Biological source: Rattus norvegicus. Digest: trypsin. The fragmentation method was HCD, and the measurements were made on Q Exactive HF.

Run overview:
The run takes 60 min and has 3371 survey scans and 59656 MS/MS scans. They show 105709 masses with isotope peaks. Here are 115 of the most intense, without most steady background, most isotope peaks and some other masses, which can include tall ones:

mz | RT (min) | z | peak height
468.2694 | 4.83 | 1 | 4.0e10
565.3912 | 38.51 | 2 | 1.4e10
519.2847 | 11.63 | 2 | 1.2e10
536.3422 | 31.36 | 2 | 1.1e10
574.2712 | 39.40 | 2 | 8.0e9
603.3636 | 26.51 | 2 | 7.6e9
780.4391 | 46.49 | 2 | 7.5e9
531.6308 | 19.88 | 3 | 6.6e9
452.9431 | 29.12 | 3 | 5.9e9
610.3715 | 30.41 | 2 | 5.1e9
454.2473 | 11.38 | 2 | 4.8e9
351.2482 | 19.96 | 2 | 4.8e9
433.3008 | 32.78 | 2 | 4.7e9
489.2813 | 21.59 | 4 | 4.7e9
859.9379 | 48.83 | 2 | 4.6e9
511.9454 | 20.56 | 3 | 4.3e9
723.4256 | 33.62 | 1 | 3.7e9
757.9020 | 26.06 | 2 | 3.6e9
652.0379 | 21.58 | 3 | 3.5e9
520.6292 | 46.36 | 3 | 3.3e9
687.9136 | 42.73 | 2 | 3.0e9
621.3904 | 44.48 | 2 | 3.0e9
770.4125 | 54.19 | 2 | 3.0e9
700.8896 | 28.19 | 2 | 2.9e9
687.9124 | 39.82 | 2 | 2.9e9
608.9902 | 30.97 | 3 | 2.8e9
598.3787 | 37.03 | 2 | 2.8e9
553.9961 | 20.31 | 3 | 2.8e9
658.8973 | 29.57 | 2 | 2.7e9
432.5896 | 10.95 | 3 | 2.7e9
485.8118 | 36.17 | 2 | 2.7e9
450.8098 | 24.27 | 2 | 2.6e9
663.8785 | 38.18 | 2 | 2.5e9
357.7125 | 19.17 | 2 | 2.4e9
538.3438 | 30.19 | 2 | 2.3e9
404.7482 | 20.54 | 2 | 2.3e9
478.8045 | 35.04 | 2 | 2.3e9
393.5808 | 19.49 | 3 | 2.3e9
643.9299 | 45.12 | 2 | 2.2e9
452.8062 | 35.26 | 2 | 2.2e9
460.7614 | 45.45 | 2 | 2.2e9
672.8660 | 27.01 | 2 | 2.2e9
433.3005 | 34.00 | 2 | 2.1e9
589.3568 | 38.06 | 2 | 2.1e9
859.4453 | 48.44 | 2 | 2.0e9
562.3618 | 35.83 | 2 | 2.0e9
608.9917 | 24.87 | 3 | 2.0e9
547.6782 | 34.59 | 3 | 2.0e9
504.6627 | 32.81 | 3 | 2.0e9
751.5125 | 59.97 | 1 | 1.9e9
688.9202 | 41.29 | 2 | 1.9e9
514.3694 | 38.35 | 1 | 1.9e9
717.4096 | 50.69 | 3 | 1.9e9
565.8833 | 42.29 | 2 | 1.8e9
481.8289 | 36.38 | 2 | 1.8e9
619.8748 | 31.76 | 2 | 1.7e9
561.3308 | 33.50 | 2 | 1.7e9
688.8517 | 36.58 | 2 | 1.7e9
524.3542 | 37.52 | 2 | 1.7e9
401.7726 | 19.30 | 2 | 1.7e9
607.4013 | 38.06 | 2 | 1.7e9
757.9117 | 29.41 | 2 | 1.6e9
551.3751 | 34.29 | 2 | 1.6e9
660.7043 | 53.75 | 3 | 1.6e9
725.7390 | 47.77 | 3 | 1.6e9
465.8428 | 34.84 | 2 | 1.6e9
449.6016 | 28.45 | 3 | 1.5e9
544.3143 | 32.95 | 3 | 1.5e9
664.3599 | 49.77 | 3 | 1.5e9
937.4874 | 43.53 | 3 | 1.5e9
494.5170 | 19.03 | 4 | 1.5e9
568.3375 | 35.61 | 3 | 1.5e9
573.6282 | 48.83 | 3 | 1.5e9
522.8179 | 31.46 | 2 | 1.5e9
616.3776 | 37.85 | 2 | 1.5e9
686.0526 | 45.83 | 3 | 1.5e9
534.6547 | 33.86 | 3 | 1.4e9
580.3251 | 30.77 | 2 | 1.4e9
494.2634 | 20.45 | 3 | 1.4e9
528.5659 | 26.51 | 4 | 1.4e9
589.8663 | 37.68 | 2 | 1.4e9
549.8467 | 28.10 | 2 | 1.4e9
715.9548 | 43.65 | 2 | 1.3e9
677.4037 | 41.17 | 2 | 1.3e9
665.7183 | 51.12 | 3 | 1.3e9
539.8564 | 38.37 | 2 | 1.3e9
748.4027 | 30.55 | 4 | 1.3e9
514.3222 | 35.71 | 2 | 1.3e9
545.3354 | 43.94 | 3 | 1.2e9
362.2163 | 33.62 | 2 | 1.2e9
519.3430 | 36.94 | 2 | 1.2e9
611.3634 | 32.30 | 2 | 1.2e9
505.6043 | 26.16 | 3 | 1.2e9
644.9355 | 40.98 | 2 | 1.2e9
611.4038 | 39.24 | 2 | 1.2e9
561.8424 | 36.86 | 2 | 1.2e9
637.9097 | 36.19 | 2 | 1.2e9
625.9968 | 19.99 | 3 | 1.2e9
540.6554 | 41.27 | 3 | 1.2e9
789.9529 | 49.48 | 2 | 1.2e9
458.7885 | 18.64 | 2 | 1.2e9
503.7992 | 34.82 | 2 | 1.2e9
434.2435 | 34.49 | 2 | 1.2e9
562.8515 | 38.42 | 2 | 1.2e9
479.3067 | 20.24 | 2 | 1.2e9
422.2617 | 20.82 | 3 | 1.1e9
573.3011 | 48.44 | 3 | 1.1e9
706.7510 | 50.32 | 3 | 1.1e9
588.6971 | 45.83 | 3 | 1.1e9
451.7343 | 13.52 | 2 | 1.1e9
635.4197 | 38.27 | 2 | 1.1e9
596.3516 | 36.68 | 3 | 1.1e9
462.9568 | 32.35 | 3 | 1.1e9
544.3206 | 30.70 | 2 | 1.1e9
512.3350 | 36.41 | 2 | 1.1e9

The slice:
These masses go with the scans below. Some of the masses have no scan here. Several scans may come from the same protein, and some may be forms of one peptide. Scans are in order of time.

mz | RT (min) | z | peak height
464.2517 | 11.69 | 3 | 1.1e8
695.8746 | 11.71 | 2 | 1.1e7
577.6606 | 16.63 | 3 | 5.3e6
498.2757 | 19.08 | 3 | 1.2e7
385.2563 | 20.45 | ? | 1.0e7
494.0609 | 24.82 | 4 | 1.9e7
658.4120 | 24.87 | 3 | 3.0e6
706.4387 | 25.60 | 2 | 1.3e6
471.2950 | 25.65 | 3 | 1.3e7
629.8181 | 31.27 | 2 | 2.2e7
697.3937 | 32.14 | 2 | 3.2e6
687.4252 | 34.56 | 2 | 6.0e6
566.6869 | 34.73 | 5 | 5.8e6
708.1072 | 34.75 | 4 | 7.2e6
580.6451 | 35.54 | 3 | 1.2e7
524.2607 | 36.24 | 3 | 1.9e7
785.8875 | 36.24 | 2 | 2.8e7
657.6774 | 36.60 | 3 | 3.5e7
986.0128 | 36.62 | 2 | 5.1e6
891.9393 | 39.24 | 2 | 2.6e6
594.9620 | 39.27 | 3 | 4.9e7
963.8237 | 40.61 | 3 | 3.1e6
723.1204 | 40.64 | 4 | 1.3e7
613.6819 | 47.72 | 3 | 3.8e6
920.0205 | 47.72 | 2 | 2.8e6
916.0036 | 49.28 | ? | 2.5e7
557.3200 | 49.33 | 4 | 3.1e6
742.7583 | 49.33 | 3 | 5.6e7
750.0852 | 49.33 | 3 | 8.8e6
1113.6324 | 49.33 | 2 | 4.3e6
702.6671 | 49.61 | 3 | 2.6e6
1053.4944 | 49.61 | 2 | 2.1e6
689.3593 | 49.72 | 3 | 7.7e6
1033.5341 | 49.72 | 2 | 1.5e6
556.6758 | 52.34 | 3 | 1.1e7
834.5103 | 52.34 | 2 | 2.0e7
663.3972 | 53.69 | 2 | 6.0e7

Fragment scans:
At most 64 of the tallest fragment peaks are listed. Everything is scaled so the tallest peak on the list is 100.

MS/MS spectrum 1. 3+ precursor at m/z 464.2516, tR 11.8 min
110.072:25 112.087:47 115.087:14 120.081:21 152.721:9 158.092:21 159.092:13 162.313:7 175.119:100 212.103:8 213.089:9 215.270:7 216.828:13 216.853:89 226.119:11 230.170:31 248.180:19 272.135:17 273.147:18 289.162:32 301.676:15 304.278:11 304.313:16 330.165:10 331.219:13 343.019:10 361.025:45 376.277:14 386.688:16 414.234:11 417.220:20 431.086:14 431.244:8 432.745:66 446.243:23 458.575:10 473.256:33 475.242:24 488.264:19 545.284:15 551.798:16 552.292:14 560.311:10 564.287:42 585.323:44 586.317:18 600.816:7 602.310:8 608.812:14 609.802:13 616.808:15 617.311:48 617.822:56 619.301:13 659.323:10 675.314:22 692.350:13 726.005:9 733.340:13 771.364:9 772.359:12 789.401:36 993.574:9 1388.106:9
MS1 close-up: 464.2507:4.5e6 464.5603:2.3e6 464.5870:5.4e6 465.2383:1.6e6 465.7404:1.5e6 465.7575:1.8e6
Likeliest peptide: [+229.1629]-TDRPQFQNR (99%)
Fragment annotation:
mz,ion
112.087,imm(R-NH3)
120.081,imm(F)
158.092,y1-NH3
175.119,y1
230.170,cleaved tag
272.135,y2-NH3
289.162,y2
301.676,b3^2
331.219,b1
386.688,y6-NH3^2
414.234,b5^2
417.220,y3
446.243,b2
458.575,precursor-NH3^3
473.256,y7^2
551.798,b7^2
564.287,y4
585.323,b3-NH3
608.812,b8^2
675.314,y5-NH3
692.350,y5
789.401,y6

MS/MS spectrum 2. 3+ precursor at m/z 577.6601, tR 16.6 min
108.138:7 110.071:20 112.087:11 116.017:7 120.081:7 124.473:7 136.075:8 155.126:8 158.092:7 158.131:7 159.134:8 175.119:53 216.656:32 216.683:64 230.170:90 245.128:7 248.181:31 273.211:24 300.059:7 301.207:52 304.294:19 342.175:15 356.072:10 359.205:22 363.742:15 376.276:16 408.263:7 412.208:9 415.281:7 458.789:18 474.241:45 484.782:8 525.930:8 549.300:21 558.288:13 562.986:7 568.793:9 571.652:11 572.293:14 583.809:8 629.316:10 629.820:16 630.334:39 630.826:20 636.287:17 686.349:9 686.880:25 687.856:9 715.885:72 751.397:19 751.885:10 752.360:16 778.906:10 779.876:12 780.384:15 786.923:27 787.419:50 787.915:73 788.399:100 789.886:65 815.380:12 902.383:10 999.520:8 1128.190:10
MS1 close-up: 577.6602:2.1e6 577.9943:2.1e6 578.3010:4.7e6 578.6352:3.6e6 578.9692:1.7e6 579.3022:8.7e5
Likeliest peptide: [+229.1629]-APC[+57.0215]QETVK[+229.1629]PSR (99%)
Fragment annotation:
mz,ion
112.087,imm(R-NH3)
158.092,y1-NH3
175.119,y1
230.170,cleaved tag
245.128,y2-NH3
273.211,a1
301.207,b1
342.175,y3-NH3
359.205,y3
408.263,y5^2
458.789,y6^2
558.288,b3
571.652,precursor-H2O^3
686.349,b4
686.880,b8^2
715.885,y10^2
815.380,b5

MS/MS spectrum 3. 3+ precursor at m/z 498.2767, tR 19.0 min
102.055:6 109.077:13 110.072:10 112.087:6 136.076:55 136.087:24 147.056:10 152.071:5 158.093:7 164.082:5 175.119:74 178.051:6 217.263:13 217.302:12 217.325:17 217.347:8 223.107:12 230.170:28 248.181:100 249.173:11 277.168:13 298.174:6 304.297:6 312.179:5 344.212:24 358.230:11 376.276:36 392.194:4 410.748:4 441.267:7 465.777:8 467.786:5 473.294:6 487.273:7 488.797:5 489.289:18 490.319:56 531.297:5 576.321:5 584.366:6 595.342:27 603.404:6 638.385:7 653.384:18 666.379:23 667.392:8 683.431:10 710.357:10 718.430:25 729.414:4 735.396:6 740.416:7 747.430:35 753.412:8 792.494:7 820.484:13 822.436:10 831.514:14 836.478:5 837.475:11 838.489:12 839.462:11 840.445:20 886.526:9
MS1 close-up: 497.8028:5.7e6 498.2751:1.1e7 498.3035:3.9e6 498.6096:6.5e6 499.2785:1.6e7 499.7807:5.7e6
Likeliest peptide: [+229.1629]-NPPGASSYNK[+229.1629] (99%)
Fragment annotation:
mz,ion
136.076,imm(Y)
230.170,cleaved tag
344.212,b1
376.276,y1
441.267,b2
473.294,y2-NH3
490.319,y2
595.342,b4
638.385,a5
653.384,y3
666.379,b5
735.396,b6-H2O
740.416,y4
753.412,b6
822.436,b7-H2O
840.445,b7

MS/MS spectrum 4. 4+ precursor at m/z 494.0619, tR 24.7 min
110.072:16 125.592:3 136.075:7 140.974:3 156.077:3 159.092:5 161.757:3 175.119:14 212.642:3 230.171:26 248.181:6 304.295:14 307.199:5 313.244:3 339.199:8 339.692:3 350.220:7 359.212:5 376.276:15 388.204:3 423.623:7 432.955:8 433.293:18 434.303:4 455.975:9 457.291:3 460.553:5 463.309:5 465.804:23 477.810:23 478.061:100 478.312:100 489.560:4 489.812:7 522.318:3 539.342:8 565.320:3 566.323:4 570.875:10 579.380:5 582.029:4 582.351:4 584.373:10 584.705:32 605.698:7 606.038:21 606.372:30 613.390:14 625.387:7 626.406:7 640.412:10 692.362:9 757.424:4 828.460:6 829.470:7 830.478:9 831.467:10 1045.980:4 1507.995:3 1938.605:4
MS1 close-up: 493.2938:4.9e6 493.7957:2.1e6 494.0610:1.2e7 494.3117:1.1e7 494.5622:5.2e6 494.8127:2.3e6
Likeliest peptide: [+229.1629]-EITK[+229.1629]PLRPM[+15.9949]GK[+229.1629] (99%)
Fragment annotation:
mz,ion
230.171,cleaved tag
307.199,y4-CH4SO^2
339.199,y4^2
359.212,b1
376.276,y1
432.955,b7^3
433.293,y2
457.291,b4-NH3^2
465.804,b4^2
478.061,precursor-CH4SO^4
478.312,precursor-CH4SO^4 iso1
489.560,precursor-H2O^4
489.812,precursor-NH3^4
522.318,y7^2
570.875,b6^2
613.390,y4-CH4SO
640.412,b7-NH3^2

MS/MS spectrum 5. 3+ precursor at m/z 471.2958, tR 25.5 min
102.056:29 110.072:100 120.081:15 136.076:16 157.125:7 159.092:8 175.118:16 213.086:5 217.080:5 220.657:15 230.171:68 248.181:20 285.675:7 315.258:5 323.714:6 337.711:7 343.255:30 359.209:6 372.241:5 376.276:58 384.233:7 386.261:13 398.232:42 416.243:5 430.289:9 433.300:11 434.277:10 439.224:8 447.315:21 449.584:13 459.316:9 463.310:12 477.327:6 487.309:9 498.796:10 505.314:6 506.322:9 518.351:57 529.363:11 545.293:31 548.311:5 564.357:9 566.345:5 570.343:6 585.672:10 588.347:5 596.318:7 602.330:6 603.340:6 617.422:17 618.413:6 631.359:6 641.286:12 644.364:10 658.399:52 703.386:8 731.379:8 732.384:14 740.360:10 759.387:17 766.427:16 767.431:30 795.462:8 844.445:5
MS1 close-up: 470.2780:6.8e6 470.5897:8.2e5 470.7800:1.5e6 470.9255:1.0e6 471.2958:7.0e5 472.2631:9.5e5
Likeliest peptide: [+229.1629]-SIVEHVAAK[+229.1629] (98%)
Fragment annotation:
mz,ion
102.056,imm(E)
110.072,imm(H)
230.171,cleaved tag
376.276,y1
398.232,b5^2
430.289,b2
447.315,y2
518.351,y3
529.363,b3
617.422,y4
658.399,b4
795.462,b5

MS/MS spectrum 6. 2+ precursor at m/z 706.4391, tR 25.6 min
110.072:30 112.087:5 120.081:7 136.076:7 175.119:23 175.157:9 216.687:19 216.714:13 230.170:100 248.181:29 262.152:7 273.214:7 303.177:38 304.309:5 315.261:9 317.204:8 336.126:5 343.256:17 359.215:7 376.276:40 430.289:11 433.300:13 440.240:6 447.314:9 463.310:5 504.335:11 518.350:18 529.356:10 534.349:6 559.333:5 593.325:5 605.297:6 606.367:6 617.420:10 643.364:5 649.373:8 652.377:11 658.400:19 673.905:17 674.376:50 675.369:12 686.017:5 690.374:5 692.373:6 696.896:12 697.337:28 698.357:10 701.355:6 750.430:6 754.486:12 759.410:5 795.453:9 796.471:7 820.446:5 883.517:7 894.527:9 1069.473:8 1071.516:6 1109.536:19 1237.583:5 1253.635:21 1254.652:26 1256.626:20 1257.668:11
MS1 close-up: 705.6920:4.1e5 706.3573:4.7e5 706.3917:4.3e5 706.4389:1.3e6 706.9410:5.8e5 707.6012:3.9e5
Same neutral mass as scan 5, in a different charge state and at about the same time. The peaks in common include that scan's b2, b3, b4, b5, y1, y2, y3 and y4.
Likeliest peptide: [+229.1629]-SIVEHVAAK[+229.1629] (99%)
Fragment annotation:
mz,ion
110.072,imm(H)
230.170,cleaved tag
317.204,b1
376.276,y1
430.289,b2
447.314,y2
518.350,y3
529.356,b3
617.420,y4
658.400,b4
754.486,y5
795.453,b5
883.517,y6
894.527,b6

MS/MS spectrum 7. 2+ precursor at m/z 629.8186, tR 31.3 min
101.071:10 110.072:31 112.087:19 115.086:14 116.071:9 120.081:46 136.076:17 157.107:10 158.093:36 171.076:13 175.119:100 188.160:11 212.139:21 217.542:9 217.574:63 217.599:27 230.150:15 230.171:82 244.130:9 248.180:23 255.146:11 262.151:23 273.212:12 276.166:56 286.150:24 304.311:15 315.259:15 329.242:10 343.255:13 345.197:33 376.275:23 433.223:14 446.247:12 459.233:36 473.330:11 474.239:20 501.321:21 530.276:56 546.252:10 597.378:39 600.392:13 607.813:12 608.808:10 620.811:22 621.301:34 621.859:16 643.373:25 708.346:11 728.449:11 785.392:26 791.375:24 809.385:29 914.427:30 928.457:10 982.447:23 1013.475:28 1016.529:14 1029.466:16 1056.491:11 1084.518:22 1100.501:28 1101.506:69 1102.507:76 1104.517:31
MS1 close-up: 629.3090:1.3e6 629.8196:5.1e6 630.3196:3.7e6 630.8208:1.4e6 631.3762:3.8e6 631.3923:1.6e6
Likeliest peptide: [+229.1629]-DEFSTFGAR (99%)
Fragment annotation:
mz,ion
112.087,imm(R-NH3)
120.081,imm(F)
157.107,y1-H2O
158.093,y1-NH3
175.119,y1
230.171,cleaved tag
286.150,y3-NH3
345.197,b1
433.223,y4-NH3
446.247,a2
474.239,b2
620.811,precursor-H2O^2
621.301,b3
708.346,b4
785.392,y7
791.375,b5-H2O
809.385,b5
914.427,y8
1013.475,b7
1084.518,b8

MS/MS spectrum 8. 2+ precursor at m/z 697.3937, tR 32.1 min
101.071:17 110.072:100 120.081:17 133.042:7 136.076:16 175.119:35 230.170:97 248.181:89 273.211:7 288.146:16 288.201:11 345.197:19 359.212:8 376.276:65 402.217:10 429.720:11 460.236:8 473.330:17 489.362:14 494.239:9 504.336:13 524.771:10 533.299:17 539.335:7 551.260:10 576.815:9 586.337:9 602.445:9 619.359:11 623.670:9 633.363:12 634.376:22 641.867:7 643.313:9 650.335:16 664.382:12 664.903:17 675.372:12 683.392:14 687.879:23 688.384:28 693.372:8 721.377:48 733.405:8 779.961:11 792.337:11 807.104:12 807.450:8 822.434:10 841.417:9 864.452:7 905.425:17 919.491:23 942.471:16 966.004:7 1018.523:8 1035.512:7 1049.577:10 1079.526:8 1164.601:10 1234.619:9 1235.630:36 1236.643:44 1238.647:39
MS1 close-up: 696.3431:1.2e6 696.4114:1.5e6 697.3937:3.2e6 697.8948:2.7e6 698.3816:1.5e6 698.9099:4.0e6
Likeliest peptide: [+229.1629]-DGTC[+57.0215]ELLK[+229.1629] (99%)
Fragment annotation:
mz,ion
133.042,imm(C(cam))
230.170,cleaved tag
345.197,b1
376.276,y1
402.217,b2
489.362,y2
602.445,y3
688.384,precursor-H2O^2
792.337,b5
905.425,b6
1018.523,b7
1049.577,y7

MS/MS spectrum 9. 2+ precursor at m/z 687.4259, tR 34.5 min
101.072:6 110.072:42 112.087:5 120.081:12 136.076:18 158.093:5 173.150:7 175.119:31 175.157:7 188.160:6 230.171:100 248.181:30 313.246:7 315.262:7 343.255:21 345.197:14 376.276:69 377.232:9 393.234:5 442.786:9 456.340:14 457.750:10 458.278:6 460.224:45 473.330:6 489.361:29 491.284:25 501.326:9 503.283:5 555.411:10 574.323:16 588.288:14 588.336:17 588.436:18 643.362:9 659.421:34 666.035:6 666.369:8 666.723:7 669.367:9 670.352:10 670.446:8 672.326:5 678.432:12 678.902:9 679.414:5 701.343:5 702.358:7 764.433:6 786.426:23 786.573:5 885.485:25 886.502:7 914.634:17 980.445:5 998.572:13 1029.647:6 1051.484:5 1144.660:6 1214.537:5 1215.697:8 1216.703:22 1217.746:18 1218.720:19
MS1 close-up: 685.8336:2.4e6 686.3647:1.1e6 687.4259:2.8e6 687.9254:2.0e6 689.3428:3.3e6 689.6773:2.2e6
Likeliest peptide: [+229.1629]-DDQVVVIK[+229.1629] (99%)
Fragment annotation:
mz,ion
101.072,imm(Q)
230.171,cleaved tag
345.197,b1
376.276,y1
460.224,b2
489.361,y2
588.288,b3
588.436,y3
678.432,precursor-H2O^2
678.902,precursor-NH3^2
786.426,b5
786.573,y5
885.485,b6
914.634,y6
998.572,b7
1029.647,y7

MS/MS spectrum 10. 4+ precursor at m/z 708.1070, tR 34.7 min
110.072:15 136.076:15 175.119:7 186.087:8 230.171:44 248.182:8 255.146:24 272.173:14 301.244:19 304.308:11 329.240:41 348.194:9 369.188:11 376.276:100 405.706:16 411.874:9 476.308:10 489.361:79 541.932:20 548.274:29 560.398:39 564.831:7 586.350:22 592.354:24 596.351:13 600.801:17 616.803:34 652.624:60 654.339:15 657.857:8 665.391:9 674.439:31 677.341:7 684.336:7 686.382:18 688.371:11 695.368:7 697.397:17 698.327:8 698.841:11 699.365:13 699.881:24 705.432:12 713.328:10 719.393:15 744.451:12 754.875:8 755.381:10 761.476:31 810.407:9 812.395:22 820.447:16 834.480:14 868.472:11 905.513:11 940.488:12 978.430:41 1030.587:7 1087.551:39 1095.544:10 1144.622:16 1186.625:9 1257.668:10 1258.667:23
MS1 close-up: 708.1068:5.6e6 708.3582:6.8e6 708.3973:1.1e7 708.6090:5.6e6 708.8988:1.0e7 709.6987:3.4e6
Likeliest peptide: [+229.1629]-RGHDDLGDHYLDC[+57.0215]GDLSNALK[+229.1629] (99%)
Fragment annotation:
mz,ion
110.072,imm(H)
136.076,imm(Y)
186.087,internal NA
230.171,cleaved tag
348.194,b4^2
376.276,y1
405.706,b5^2
489.361,y2
541.932,b12^3
548.274,b8^2
560.398,y3
616.803,b9^2
652.624,b15^3
674.439,y4
698.327,b10^2
744.451,y5-NH3
754.875,b11^2
755.381,b11^2 iso1
761.476,y5
810.407,b5
812.395,b12^2
978.430,b15^2
1095.544,b8

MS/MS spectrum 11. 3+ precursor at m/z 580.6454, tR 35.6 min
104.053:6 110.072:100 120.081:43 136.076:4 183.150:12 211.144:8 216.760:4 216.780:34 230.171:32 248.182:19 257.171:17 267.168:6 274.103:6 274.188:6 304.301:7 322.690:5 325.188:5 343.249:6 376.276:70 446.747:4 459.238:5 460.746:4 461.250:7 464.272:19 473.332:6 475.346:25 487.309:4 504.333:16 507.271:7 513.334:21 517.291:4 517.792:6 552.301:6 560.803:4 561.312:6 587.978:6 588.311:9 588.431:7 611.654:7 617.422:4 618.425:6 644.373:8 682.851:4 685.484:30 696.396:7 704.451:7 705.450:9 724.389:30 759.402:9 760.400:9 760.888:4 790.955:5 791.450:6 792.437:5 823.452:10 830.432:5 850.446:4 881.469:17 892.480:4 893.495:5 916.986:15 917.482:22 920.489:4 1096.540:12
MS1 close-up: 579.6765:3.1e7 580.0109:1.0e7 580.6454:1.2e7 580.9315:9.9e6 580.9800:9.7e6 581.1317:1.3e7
Likeliest peptide: [+229.1629]-FSPYVSADMHK[+229.1629] (99%)
Fragment annotation:
mz,ion
104.053,imm(M)
110.072,imm(H)
120.081,imm(F)
136.076,imm(Y)
230.171,cleaved tag
257.171,y2^2
274.103,internal SAD
322.690,y3^2
376.276,y1
459.238,y6^2
464.272,b2
513.334,y2
644.373,y3
696.396,a4
724.389,b4
759.402,y4
823.452,b5
830.432,y5
892.480,b6-H2O
917.482,y6
1096.540,b8

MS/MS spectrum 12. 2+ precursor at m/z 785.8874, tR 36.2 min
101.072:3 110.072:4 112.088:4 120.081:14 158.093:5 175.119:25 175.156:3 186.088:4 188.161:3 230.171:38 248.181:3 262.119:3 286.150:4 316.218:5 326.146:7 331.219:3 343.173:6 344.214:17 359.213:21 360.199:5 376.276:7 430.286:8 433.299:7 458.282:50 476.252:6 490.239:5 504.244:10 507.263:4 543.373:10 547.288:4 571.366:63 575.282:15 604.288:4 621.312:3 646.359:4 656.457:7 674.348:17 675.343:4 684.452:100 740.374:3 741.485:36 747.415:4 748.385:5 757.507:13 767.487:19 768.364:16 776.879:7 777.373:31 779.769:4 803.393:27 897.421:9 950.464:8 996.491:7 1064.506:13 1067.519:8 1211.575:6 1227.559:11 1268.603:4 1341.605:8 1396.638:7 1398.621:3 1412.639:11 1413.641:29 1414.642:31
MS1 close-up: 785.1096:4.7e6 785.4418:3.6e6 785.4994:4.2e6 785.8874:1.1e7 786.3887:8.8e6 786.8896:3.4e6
Likeliest peptide: [+229.1629]-NC[+57.0215]AVEFNFGQR (99%)
Fragment annotation:
mz,ion
101.072,imm(Q)
112.088,imm(R-NH3)
120.081,imm(F)
158.093,y1-NH3
175.119,y1
230.171,cleaved tag
286.150,y2-NH3
316.218,a1
343.173,y3-NH3
344.214,b1
360.199,y3
476.252,a2
490.239,y4-NH3
504.244,b2
507.263,y4
547.288,a3
575.282,b3
604.288,y5-NH3
621.312,y5
646.359,a4
674.348,b4
776.879,precursor-H2O^2
777.373,precursor-NH3^2
803.393,b5
897.421,y7
950.464,b6
996.491,y8
1064.506,b7
1067.519,y9
1211.575,b8
1227.559,y10
1268.603,b9

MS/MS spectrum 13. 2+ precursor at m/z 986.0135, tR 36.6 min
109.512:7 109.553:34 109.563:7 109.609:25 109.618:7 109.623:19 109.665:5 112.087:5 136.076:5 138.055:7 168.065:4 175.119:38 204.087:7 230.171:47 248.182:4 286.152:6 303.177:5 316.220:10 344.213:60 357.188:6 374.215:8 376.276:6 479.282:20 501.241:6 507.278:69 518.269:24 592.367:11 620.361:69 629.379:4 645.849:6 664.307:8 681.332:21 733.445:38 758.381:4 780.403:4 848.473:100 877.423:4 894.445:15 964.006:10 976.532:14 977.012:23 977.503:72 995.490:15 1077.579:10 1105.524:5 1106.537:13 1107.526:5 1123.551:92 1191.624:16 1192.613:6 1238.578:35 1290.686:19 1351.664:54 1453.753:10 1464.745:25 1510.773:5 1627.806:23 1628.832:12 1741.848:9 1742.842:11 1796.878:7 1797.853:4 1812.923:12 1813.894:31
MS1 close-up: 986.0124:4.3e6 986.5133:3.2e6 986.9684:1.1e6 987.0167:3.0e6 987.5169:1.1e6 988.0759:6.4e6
Likeliest peptide: [+229.1629]-NYILDQTNVYGSAQR (99%)
Fragment annotation:
mz,ion
112.087,imm(R-NH3)
136.076,imm(Y)
175.119,y1
230.171,cleaved tag
286.152,y2-NH3
303.177,y2
316.220,a1
344.213,b1
357.188,y3-NH3
374.215,y3
479.282,a2
501.241,y5-NH3
507.278,b2
518.269,y5
592.367,a3
620.361,b3
664.307,y6-NH3
681.332,y6
733.445,b4
780.403,y7
848.473,b5
877.423,y8-NH3
894.445,y8
976.532,b6
977.012,precursor-H2O^2
977.503,precursor-NH3^2
995.490,y9
1077.579,b7
1123.551,y10
1191.624,b8
1238.578,y11
1290.686,b9
1351.664,y12
1453.753,b10
1464.745,y13
1510.773,b11
1627.806,y14

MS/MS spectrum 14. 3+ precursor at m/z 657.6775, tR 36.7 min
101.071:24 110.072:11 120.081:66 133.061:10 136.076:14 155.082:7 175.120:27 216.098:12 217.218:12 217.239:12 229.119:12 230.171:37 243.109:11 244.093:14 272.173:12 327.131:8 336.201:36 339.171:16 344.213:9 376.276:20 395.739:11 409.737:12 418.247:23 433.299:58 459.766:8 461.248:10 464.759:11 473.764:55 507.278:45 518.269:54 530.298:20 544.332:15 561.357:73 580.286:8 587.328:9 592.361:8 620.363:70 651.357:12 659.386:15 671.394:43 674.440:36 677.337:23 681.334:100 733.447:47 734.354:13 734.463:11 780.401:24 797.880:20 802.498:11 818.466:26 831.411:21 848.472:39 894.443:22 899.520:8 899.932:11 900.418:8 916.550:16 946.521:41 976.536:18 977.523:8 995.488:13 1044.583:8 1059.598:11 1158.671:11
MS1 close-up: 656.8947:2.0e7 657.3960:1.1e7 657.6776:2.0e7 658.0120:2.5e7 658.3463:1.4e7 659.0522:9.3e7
Same neutral mass as scan 13, at another charge and at about the same time. The peaks in common include scan 13's b5, b6, y1, y5, y6, y7, y8 and y9.
Likeliest peptide: [+229.1629]-NYILDQTNVYGSAQR (99%)
Fragment annotation:
mz,ion
101.071,imm(Q)
136.076,imm(Y)
175.120,y1
216.098,internal GSA
230.171,cleaved tag
344.213,b1
461.248,y4
507.278,b2
518.269,y5
592.361,a3
620.363,b3
681.334,y6
733.447,b4
780.401,y7
848.472,b5
894.443,y8
976.536,b6
995.488,y9

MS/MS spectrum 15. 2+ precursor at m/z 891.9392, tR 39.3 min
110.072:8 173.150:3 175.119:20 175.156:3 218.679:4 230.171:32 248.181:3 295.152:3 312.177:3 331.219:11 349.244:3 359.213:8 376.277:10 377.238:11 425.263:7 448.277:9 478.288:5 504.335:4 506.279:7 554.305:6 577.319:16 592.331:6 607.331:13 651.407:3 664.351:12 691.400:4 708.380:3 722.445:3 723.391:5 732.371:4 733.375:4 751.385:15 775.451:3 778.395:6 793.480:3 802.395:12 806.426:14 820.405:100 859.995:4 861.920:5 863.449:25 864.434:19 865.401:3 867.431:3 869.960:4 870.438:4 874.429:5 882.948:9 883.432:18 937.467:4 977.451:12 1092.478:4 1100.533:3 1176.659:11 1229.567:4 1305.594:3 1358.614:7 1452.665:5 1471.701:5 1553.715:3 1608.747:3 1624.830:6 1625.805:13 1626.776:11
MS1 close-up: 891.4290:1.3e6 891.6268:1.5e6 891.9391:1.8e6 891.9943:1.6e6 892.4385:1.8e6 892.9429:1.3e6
Likeliest peptide: [+229.1629]-TFNVDMYEEIHR (99%)
Fragment annotation:
mz,ion
110.072,imm(H)
175.119,y1
230.171,cleaved tag
295.152,y2-NH3
312.177,y2
331.219,b1
425.263,y3
478.288,b2
554.305,y4
592.331,b3
691.400,b4
806.426,b5
883.432,precursor-NH3^2
937.467,b6
977.451,y7
1092.478,y8
1100.533,b7
1229.567,b8
1305.594,y10
1358.614,b9
1452.665,y11
1471.701,b10
1608.747,b11

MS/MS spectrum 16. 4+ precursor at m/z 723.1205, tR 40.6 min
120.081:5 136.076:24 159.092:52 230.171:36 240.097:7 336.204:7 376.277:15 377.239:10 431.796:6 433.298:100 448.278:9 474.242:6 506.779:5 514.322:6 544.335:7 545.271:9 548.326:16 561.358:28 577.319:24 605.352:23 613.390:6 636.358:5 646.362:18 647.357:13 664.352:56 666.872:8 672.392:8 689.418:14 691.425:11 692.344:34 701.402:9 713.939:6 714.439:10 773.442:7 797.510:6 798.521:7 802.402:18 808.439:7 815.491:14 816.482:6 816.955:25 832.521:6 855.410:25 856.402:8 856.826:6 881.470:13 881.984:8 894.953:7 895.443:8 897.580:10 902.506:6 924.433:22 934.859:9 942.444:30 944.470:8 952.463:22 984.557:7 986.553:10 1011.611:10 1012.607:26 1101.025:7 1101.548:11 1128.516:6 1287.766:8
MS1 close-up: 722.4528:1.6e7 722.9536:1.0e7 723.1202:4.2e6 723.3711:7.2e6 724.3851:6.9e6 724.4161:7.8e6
Likeliest peptide: [+229.1629]-EDAFYSWESSK[+229.1629]DPAEQQGK[+229.1629] (99%)
Fragment annotation:
mz,ion
120.081,imm(F)
136.076,imm(Y)
159.092,imm(W)
230.171,cleaved tag
376.277,y1
433.298,y2
474.242,b2
544.335,y3-NH3
561.358,y3
647.357,internal SSK[+229.1629]D
664.352,a4
672.392,y4-NH3
689.418,y4
692.344,b4
773.442,y10^2
808.439,y11-NH3^2
816.955,y11^2
855.410,b5
881.470,y12^2
894.953,b11^2
924.433,b6-H2O
942.444,b6
952.463,b12^2
986.553,y7
1101.025,b15^2
1128.516,b7

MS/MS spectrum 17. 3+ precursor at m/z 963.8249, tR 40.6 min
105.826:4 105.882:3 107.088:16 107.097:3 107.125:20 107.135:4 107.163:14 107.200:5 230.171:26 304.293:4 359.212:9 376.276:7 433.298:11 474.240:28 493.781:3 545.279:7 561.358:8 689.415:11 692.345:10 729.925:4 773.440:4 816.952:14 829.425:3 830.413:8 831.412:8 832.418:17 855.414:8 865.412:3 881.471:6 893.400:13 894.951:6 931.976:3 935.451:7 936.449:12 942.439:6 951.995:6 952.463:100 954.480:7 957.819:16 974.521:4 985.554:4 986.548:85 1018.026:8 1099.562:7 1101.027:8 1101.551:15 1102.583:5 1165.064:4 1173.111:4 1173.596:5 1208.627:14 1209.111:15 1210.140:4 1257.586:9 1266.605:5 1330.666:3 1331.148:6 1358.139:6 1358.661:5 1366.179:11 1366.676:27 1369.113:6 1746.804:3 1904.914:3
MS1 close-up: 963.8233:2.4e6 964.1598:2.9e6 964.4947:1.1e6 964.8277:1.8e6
Same neutral mass as scan 16, in a different charge state and at about the same time. Recurring here: scan 16's y1, y2, y3, y4, y7, y10^2, y11^2 and y12^2.
Likeliest peptide: [+229.1629]-EDAFYSWESSK[+229.1629]DPAEQQGK[+229.1629] (99%)
Fragment annotation:
mz,ion
230.171,cleaved tag
359.212,b1
376.276,y1
433.298,y2
474.240,b2
493.781,y7^2
545.279,b3
561.358,y3
689.415,y4
692.345,b4
729.925,y9^2
773.440,y10^2
816.952,y11^2
855.414,b5
881.471,y12^2
894.951,b11^2
942.439,b6
952.463,b12^2
957.819,precursor-H2O^3
974.521,y13^2
986.548,y7
1018.026,y14^2
1099.562,y15^2
1101.027,b15^2
1165.064,b16^2
1173.111,y16^2
1208.627,y17^2
1257.586,b8

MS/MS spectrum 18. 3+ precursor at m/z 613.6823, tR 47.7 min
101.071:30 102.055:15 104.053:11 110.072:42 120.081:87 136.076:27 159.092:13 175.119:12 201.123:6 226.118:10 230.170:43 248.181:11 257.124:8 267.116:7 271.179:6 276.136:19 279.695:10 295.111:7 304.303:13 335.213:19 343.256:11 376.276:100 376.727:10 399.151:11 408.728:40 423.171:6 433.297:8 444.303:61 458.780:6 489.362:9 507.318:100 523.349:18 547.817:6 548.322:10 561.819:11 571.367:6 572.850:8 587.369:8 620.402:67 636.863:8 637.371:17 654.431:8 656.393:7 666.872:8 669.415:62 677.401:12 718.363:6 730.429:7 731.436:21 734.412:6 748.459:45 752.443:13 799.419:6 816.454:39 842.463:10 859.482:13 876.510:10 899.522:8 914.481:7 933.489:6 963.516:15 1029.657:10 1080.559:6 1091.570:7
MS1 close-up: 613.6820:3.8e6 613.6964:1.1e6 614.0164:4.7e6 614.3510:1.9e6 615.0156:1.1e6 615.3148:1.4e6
Likeliest peptide: [+229.1629]-LTPQM[+15.9949]FQQLMK[+229.1629] (99%)
Fragment annotation:
mz,ion
101.071,imm(Q)
104.053,imm(M)
120.081,imm(F)
226.118,internal PQ
230.170,cleaved tag
257.124,internal QQ
267.116,internal M[+15.9949]F-CO
276.136,internal FQ
295.111,internal M[+15.9949]F
343.256,b1
376.276,y1
423.171,internal QM[+15.9949]F
444.303,b2
507.318,y2
523.349,b3-H2O
620.402,y3
669.415,b4
731.436,y4-NH3
748.459,y4
799.419,b5-NH3
816.454,b5
859.482,y5-NH3
876.510,y5
899.522,b6-CH4SO
963.516,b6
1091.570,b7

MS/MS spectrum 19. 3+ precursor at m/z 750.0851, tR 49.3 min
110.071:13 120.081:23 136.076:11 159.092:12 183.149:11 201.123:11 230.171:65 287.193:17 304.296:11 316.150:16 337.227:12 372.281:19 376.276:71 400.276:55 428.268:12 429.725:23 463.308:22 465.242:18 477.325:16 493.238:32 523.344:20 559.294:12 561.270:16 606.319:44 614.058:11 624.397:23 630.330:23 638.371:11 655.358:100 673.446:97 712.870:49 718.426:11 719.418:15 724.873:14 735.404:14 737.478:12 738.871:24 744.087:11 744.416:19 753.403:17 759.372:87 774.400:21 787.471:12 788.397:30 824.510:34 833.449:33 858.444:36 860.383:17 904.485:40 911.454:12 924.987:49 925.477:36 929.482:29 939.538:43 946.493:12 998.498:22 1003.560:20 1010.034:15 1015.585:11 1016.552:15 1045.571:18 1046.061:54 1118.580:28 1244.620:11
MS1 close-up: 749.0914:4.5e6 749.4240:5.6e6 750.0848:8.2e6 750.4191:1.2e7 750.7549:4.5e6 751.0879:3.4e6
Likeliest peptide: unassigned

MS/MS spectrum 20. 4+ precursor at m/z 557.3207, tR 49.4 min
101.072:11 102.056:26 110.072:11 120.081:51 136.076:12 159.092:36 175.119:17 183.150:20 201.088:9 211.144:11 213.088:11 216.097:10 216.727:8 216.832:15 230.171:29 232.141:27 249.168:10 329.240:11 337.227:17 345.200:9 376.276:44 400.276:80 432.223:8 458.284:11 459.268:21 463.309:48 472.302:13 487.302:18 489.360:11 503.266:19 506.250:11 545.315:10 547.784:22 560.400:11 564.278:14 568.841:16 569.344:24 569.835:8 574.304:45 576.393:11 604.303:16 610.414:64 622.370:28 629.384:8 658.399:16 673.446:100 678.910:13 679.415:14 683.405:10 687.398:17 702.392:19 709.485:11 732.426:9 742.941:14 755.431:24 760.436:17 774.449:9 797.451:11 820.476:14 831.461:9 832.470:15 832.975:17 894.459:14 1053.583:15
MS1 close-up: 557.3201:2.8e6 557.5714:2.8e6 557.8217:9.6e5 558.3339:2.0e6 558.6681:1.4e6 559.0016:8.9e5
Likeliest peptide: [+229.1629]-GLPLVDDGGWNTVPISK[+229.1629] (99%)
Fragment annotation:
mz,ion
159.092,imm(W)
230.171,cleaved tag
337.227,y4^2
376.276,y1
400.276,b2
463.309,y2
576.393,y3
610.414,b4
673.446,y4
709.485,b5
1053.583,b9

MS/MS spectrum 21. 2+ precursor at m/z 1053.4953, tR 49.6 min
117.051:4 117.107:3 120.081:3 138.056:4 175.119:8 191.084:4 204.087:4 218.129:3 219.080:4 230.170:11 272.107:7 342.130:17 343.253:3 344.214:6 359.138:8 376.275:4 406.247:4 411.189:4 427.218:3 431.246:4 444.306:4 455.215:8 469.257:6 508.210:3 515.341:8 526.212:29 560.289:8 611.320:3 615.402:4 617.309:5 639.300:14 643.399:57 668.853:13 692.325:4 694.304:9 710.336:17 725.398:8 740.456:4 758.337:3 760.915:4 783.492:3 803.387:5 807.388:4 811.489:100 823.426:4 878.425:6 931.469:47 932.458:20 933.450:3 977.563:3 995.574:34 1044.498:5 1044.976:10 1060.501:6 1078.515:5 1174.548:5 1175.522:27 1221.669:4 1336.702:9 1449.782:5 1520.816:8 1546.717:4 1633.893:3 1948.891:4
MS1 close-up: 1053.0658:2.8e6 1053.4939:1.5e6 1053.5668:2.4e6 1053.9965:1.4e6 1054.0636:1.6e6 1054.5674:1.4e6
Likeliest peptide: [+229.1629]-NSEGWEQN[+0.9840]GLYEFFR (99%)
Fragment annotation:
mz,ion
120.081,imm(F)
175.119,y1
230.170,cleaved tag
344.214,b1
431.246,b2
469.257,y3
560.289,b3
617.309,b4
803.387,b5
931.469,y7
1044.498,precursor-H2O^2
1044.976,precursor-NH3^2
1060.501,b7
1174.548,y9
1175.522,b8
1546.717,y12

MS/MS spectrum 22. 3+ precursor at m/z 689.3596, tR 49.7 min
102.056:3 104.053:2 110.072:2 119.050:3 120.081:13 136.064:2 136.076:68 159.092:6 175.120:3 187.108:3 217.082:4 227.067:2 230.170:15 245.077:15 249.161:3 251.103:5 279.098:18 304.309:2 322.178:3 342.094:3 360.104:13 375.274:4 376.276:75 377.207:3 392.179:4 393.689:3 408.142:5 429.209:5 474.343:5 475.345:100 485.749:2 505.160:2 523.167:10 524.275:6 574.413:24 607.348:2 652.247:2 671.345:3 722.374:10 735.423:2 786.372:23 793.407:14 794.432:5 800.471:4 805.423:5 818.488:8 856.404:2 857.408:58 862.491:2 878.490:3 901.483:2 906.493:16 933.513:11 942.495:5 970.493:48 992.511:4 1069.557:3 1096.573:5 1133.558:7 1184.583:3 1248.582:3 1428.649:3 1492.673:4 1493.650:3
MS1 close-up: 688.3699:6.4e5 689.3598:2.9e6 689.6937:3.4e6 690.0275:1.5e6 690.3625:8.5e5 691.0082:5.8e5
Likeliest peptide: [+229.1629]-M[+15.9949]FFDALYDEDVVK[+229.1629] (99%)
Fragment annotation:
mz,ion
102.056,imm(E)
104.053,imm(M)
120.081,imm(F)
136.076,imm(Y)
217.082,internal DE-CO
227.067,internal DE-H2O
230.170,cleaved tag
245.077,internal DE
251.103,internal YD-CO
279.098,internal YD
342.094,internal DED-H2O
360.104,internal DED
376.276,y1
377.207,b1
408.142,internal YDE
475.345,y2
523.167,internal YDED
524.275,b2
574.413,y3
607.348,b3-CH4SO
671.345,b3
722.374,b4-CH4SO
786.372,b4
793.407,b5-CH4SO
800.471,y5-H2O
818.488,y5
857.408,b5
906.493,b6-CH4SO
933.513,y6
942.495,a6
970.493,b6
1069.557,b7-CH4SO
1096.573,y7
1133.558,b7
1184.583,b8-CH4SO
1248.582,b8
1428.649,b10-CH4SO

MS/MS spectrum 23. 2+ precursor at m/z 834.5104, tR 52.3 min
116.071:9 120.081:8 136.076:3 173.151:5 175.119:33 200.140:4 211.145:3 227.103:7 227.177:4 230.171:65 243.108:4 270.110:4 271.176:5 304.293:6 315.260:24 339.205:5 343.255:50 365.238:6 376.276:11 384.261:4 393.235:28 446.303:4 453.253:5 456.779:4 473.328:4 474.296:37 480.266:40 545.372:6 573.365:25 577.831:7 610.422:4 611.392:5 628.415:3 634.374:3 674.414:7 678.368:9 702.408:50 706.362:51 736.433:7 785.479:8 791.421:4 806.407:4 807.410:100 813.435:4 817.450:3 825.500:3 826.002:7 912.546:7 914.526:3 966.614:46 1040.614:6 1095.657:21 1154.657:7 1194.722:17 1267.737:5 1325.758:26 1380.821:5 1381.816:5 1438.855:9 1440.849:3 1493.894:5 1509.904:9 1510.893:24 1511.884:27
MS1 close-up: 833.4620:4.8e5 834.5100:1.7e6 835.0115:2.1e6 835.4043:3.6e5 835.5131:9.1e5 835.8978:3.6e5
Likeliest peptide: [+229.1629]-LMVEPLQNILIR (99%)
Fragment annotation:
mz,ion
175.119,y1
211.145,internal PL
227.103,internal EP
227.177,internal IL
230.171,cleaved tag
243.108,internal QN
271.176,y2-NH3
315.260,a1
339.205,internal PLQ
343.255,b1
384.261,y3-NH3
446.303,a2
474.296,b2
545.372,a3
573.365,b3
611.392,y5-NH3
628.415,y5
674.414,a4
702.408,b4
825.500,precursor-H2O^2
826.002,precursor-NH3^2
912.546,b6
966.614,y8
1040.614,b7
1095.657,y9
1154.657,b8
1194.722,y10
1267.737,b9
1325.758,y11
1380.821,b10
1381.816,b10 iso1
1493.894,b11

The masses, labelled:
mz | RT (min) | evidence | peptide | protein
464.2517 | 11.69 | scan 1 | [+229.1629]-TDRPQFQNR | Hnrnpul1
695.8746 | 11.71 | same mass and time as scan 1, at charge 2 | [+229.1629]-TDRPQFQNR | Hnrnpul1
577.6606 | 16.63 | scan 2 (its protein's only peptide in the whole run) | [+229.1629]-APC[+57.0215]QETVK[+229.1629]PSR | Dcp1b (rests on one peptide)
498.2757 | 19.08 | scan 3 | [+229.1629]-NPPGASSYNK[+229.1629] | Hnrnpul1
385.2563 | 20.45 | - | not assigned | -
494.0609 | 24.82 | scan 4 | [+229.1629]-EITK[+229.1629]PLRPM[+15.9949]GK[+229.1629] | Eif4g1
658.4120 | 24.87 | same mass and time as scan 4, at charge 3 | [+229.1629]-EITK[+229.1629]PLRPM[+15.9949]GK[+229.1629] | Eif4g1
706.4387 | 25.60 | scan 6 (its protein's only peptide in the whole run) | [+229.1629]-SIVEHVAAK[+229.1629] | Psph (rests on one peptide)
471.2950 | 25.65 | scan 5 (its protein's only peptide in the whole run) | [+229.1629]-SIVEHVAAK[+229.1629] | Psph (rests on one peptide)
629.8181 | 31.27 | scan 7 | [+229.1629]-DEFSTFGAR | Cherp
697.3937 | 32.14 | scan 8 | [+229.1629]-DGTC[+57.0215]ELLK[+229.1629] | Aptx
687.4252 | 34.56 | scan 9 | [+229.1629]-DDQVVVIK[+229.1629] | Aptx
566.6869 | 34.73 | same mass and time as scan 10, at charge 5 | [+229.1629]-RGHDDLGDHYLDC[+57.0215]GDLSNALK[+229.1629] | Gps1
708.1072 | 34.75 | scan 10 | [+229.1629]-RGHDDLGDHYLDC[+57.0215]GDLSNALK[+229.1629] | Gps1
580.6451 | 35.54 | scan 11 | [+229.1629]-FSPYVSADMHK[+229.1629] | Gps1
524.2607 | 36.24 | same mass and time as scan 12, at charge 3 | [+229.1629]-NC[+57.0215]AVEFNFGQR | Hnrnpul1
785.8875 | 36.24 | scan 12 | [+229.1629]-NC[+57.0215]AVEFNFGQR | Hnrnpul1
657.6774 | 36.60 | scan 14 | [+229.1629]-NYILDQTNVYGSAQR | Hnrnpul1
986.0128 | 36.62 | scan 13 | [+229.1629]-NYILDQTNVYGSAQR | Hnrnpul1
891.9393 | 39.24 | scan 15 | [+229.1629]-TFNVDMYEEIHR | Gps1
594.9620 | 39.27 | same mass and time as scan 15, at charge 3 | [+229.1629]-TFNVDMYEEIHR | Gps1
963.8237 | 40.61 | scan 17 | [+229.1629]-EDAFYSWESSK[+229.1629]DPAEQQGK[+229.1629] | Eif4g1
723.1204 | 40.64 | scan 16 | [+229.1629]-EDAFYSWESSK[+229.1629]DPAEQQGK[+229.1629] | Eif4g1
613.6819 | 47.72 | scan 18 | [+229.1629]-LTPQM[+15.9949]FQQLMK[+229.1629] | Eif4g1
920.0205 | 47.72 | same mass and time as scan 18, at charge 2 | [+229.1629]-LTPQM[+15.9949]FQQLMK[+229.1629] | Eif4g1
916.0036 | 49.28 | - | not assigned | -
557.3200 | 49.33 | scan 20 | [+229.1629]-GLPLVDDGGWNTVPISK[+229.1629] | Eif4g1
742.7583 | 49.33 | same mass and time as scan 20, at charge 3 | [+229.1629]-GLPLVDDGGWNTVPISK[+229.1629] | Eif4g1
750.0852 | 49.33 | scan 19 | not assigned | -
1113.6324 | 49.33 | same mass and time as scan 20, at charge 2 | [+229.1629]-GLPLVDDGGWNTVPISK[+229.1629] | Eif4g1
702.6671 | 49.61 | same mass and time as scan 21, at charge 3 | [+229.1629]-NSEGWEQN[+0.9840]GLYEFFR | Cherp
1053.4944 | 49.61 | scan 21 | [+229.1629]-NSEGWEQN[+0.9840]GLYEFFR | Cherp
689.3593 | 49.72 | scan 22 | [+229.1629]-M[+15.9949]FFDALYDEDVVK[+229.1629] | Eif4g1
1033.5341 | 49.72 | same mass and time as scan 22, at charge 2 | [+229.1629]-M[+15.9949]FFDALYDEDVVK[+229.1629] | Eif4g1
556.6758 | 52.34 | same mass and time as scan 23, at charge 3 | [+229.1629]-LMVEPLQNILIR | Cul2
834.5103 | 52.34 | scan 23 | [+229.1629]-LMVEPLQNILIR | Cul2
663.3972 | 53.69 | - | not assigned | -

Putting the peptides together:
- Scans 1, 3, 12, 13 and 14: 4 peptides of Heterogeneous nuclear ribonucleoprotein U-like 1 (Hnrnpul1, D4A962). These scans cover residues 165-173, 378-388, 503-517 and 726-735 of its 860 residues.
- Scans 4, 16, 17, 18, 20 and 22: 5 peptides of Eukaryotic translation initiation factor 4 gamma 1 (Eif4g1, D3ZU13). These scans cover residues 774-784, 1046-1062, 1360-1370 and 1543-1574 of its 1599 residues.
- Scans 7 and 21: 2 peptides of Calcium homeostasis endoplasmic reticulum protein (Cherp, D3ZAX5). These scans cover residues 717-731 and 926-934 of its 940 residues.
- Scans 8 and 9: 2 peptides of Aprataxin (Aptx, Q8K4H4). These scans cover residues 172-179 and 294-301 of its 329 residues.
- Scans 10, 11 and 15: 3 peptides of COP9 signalosome complex subunit 1 (Gps1, P97834). These scans cover residues 69-80, 143-163 and 358-368 of its 471 residues.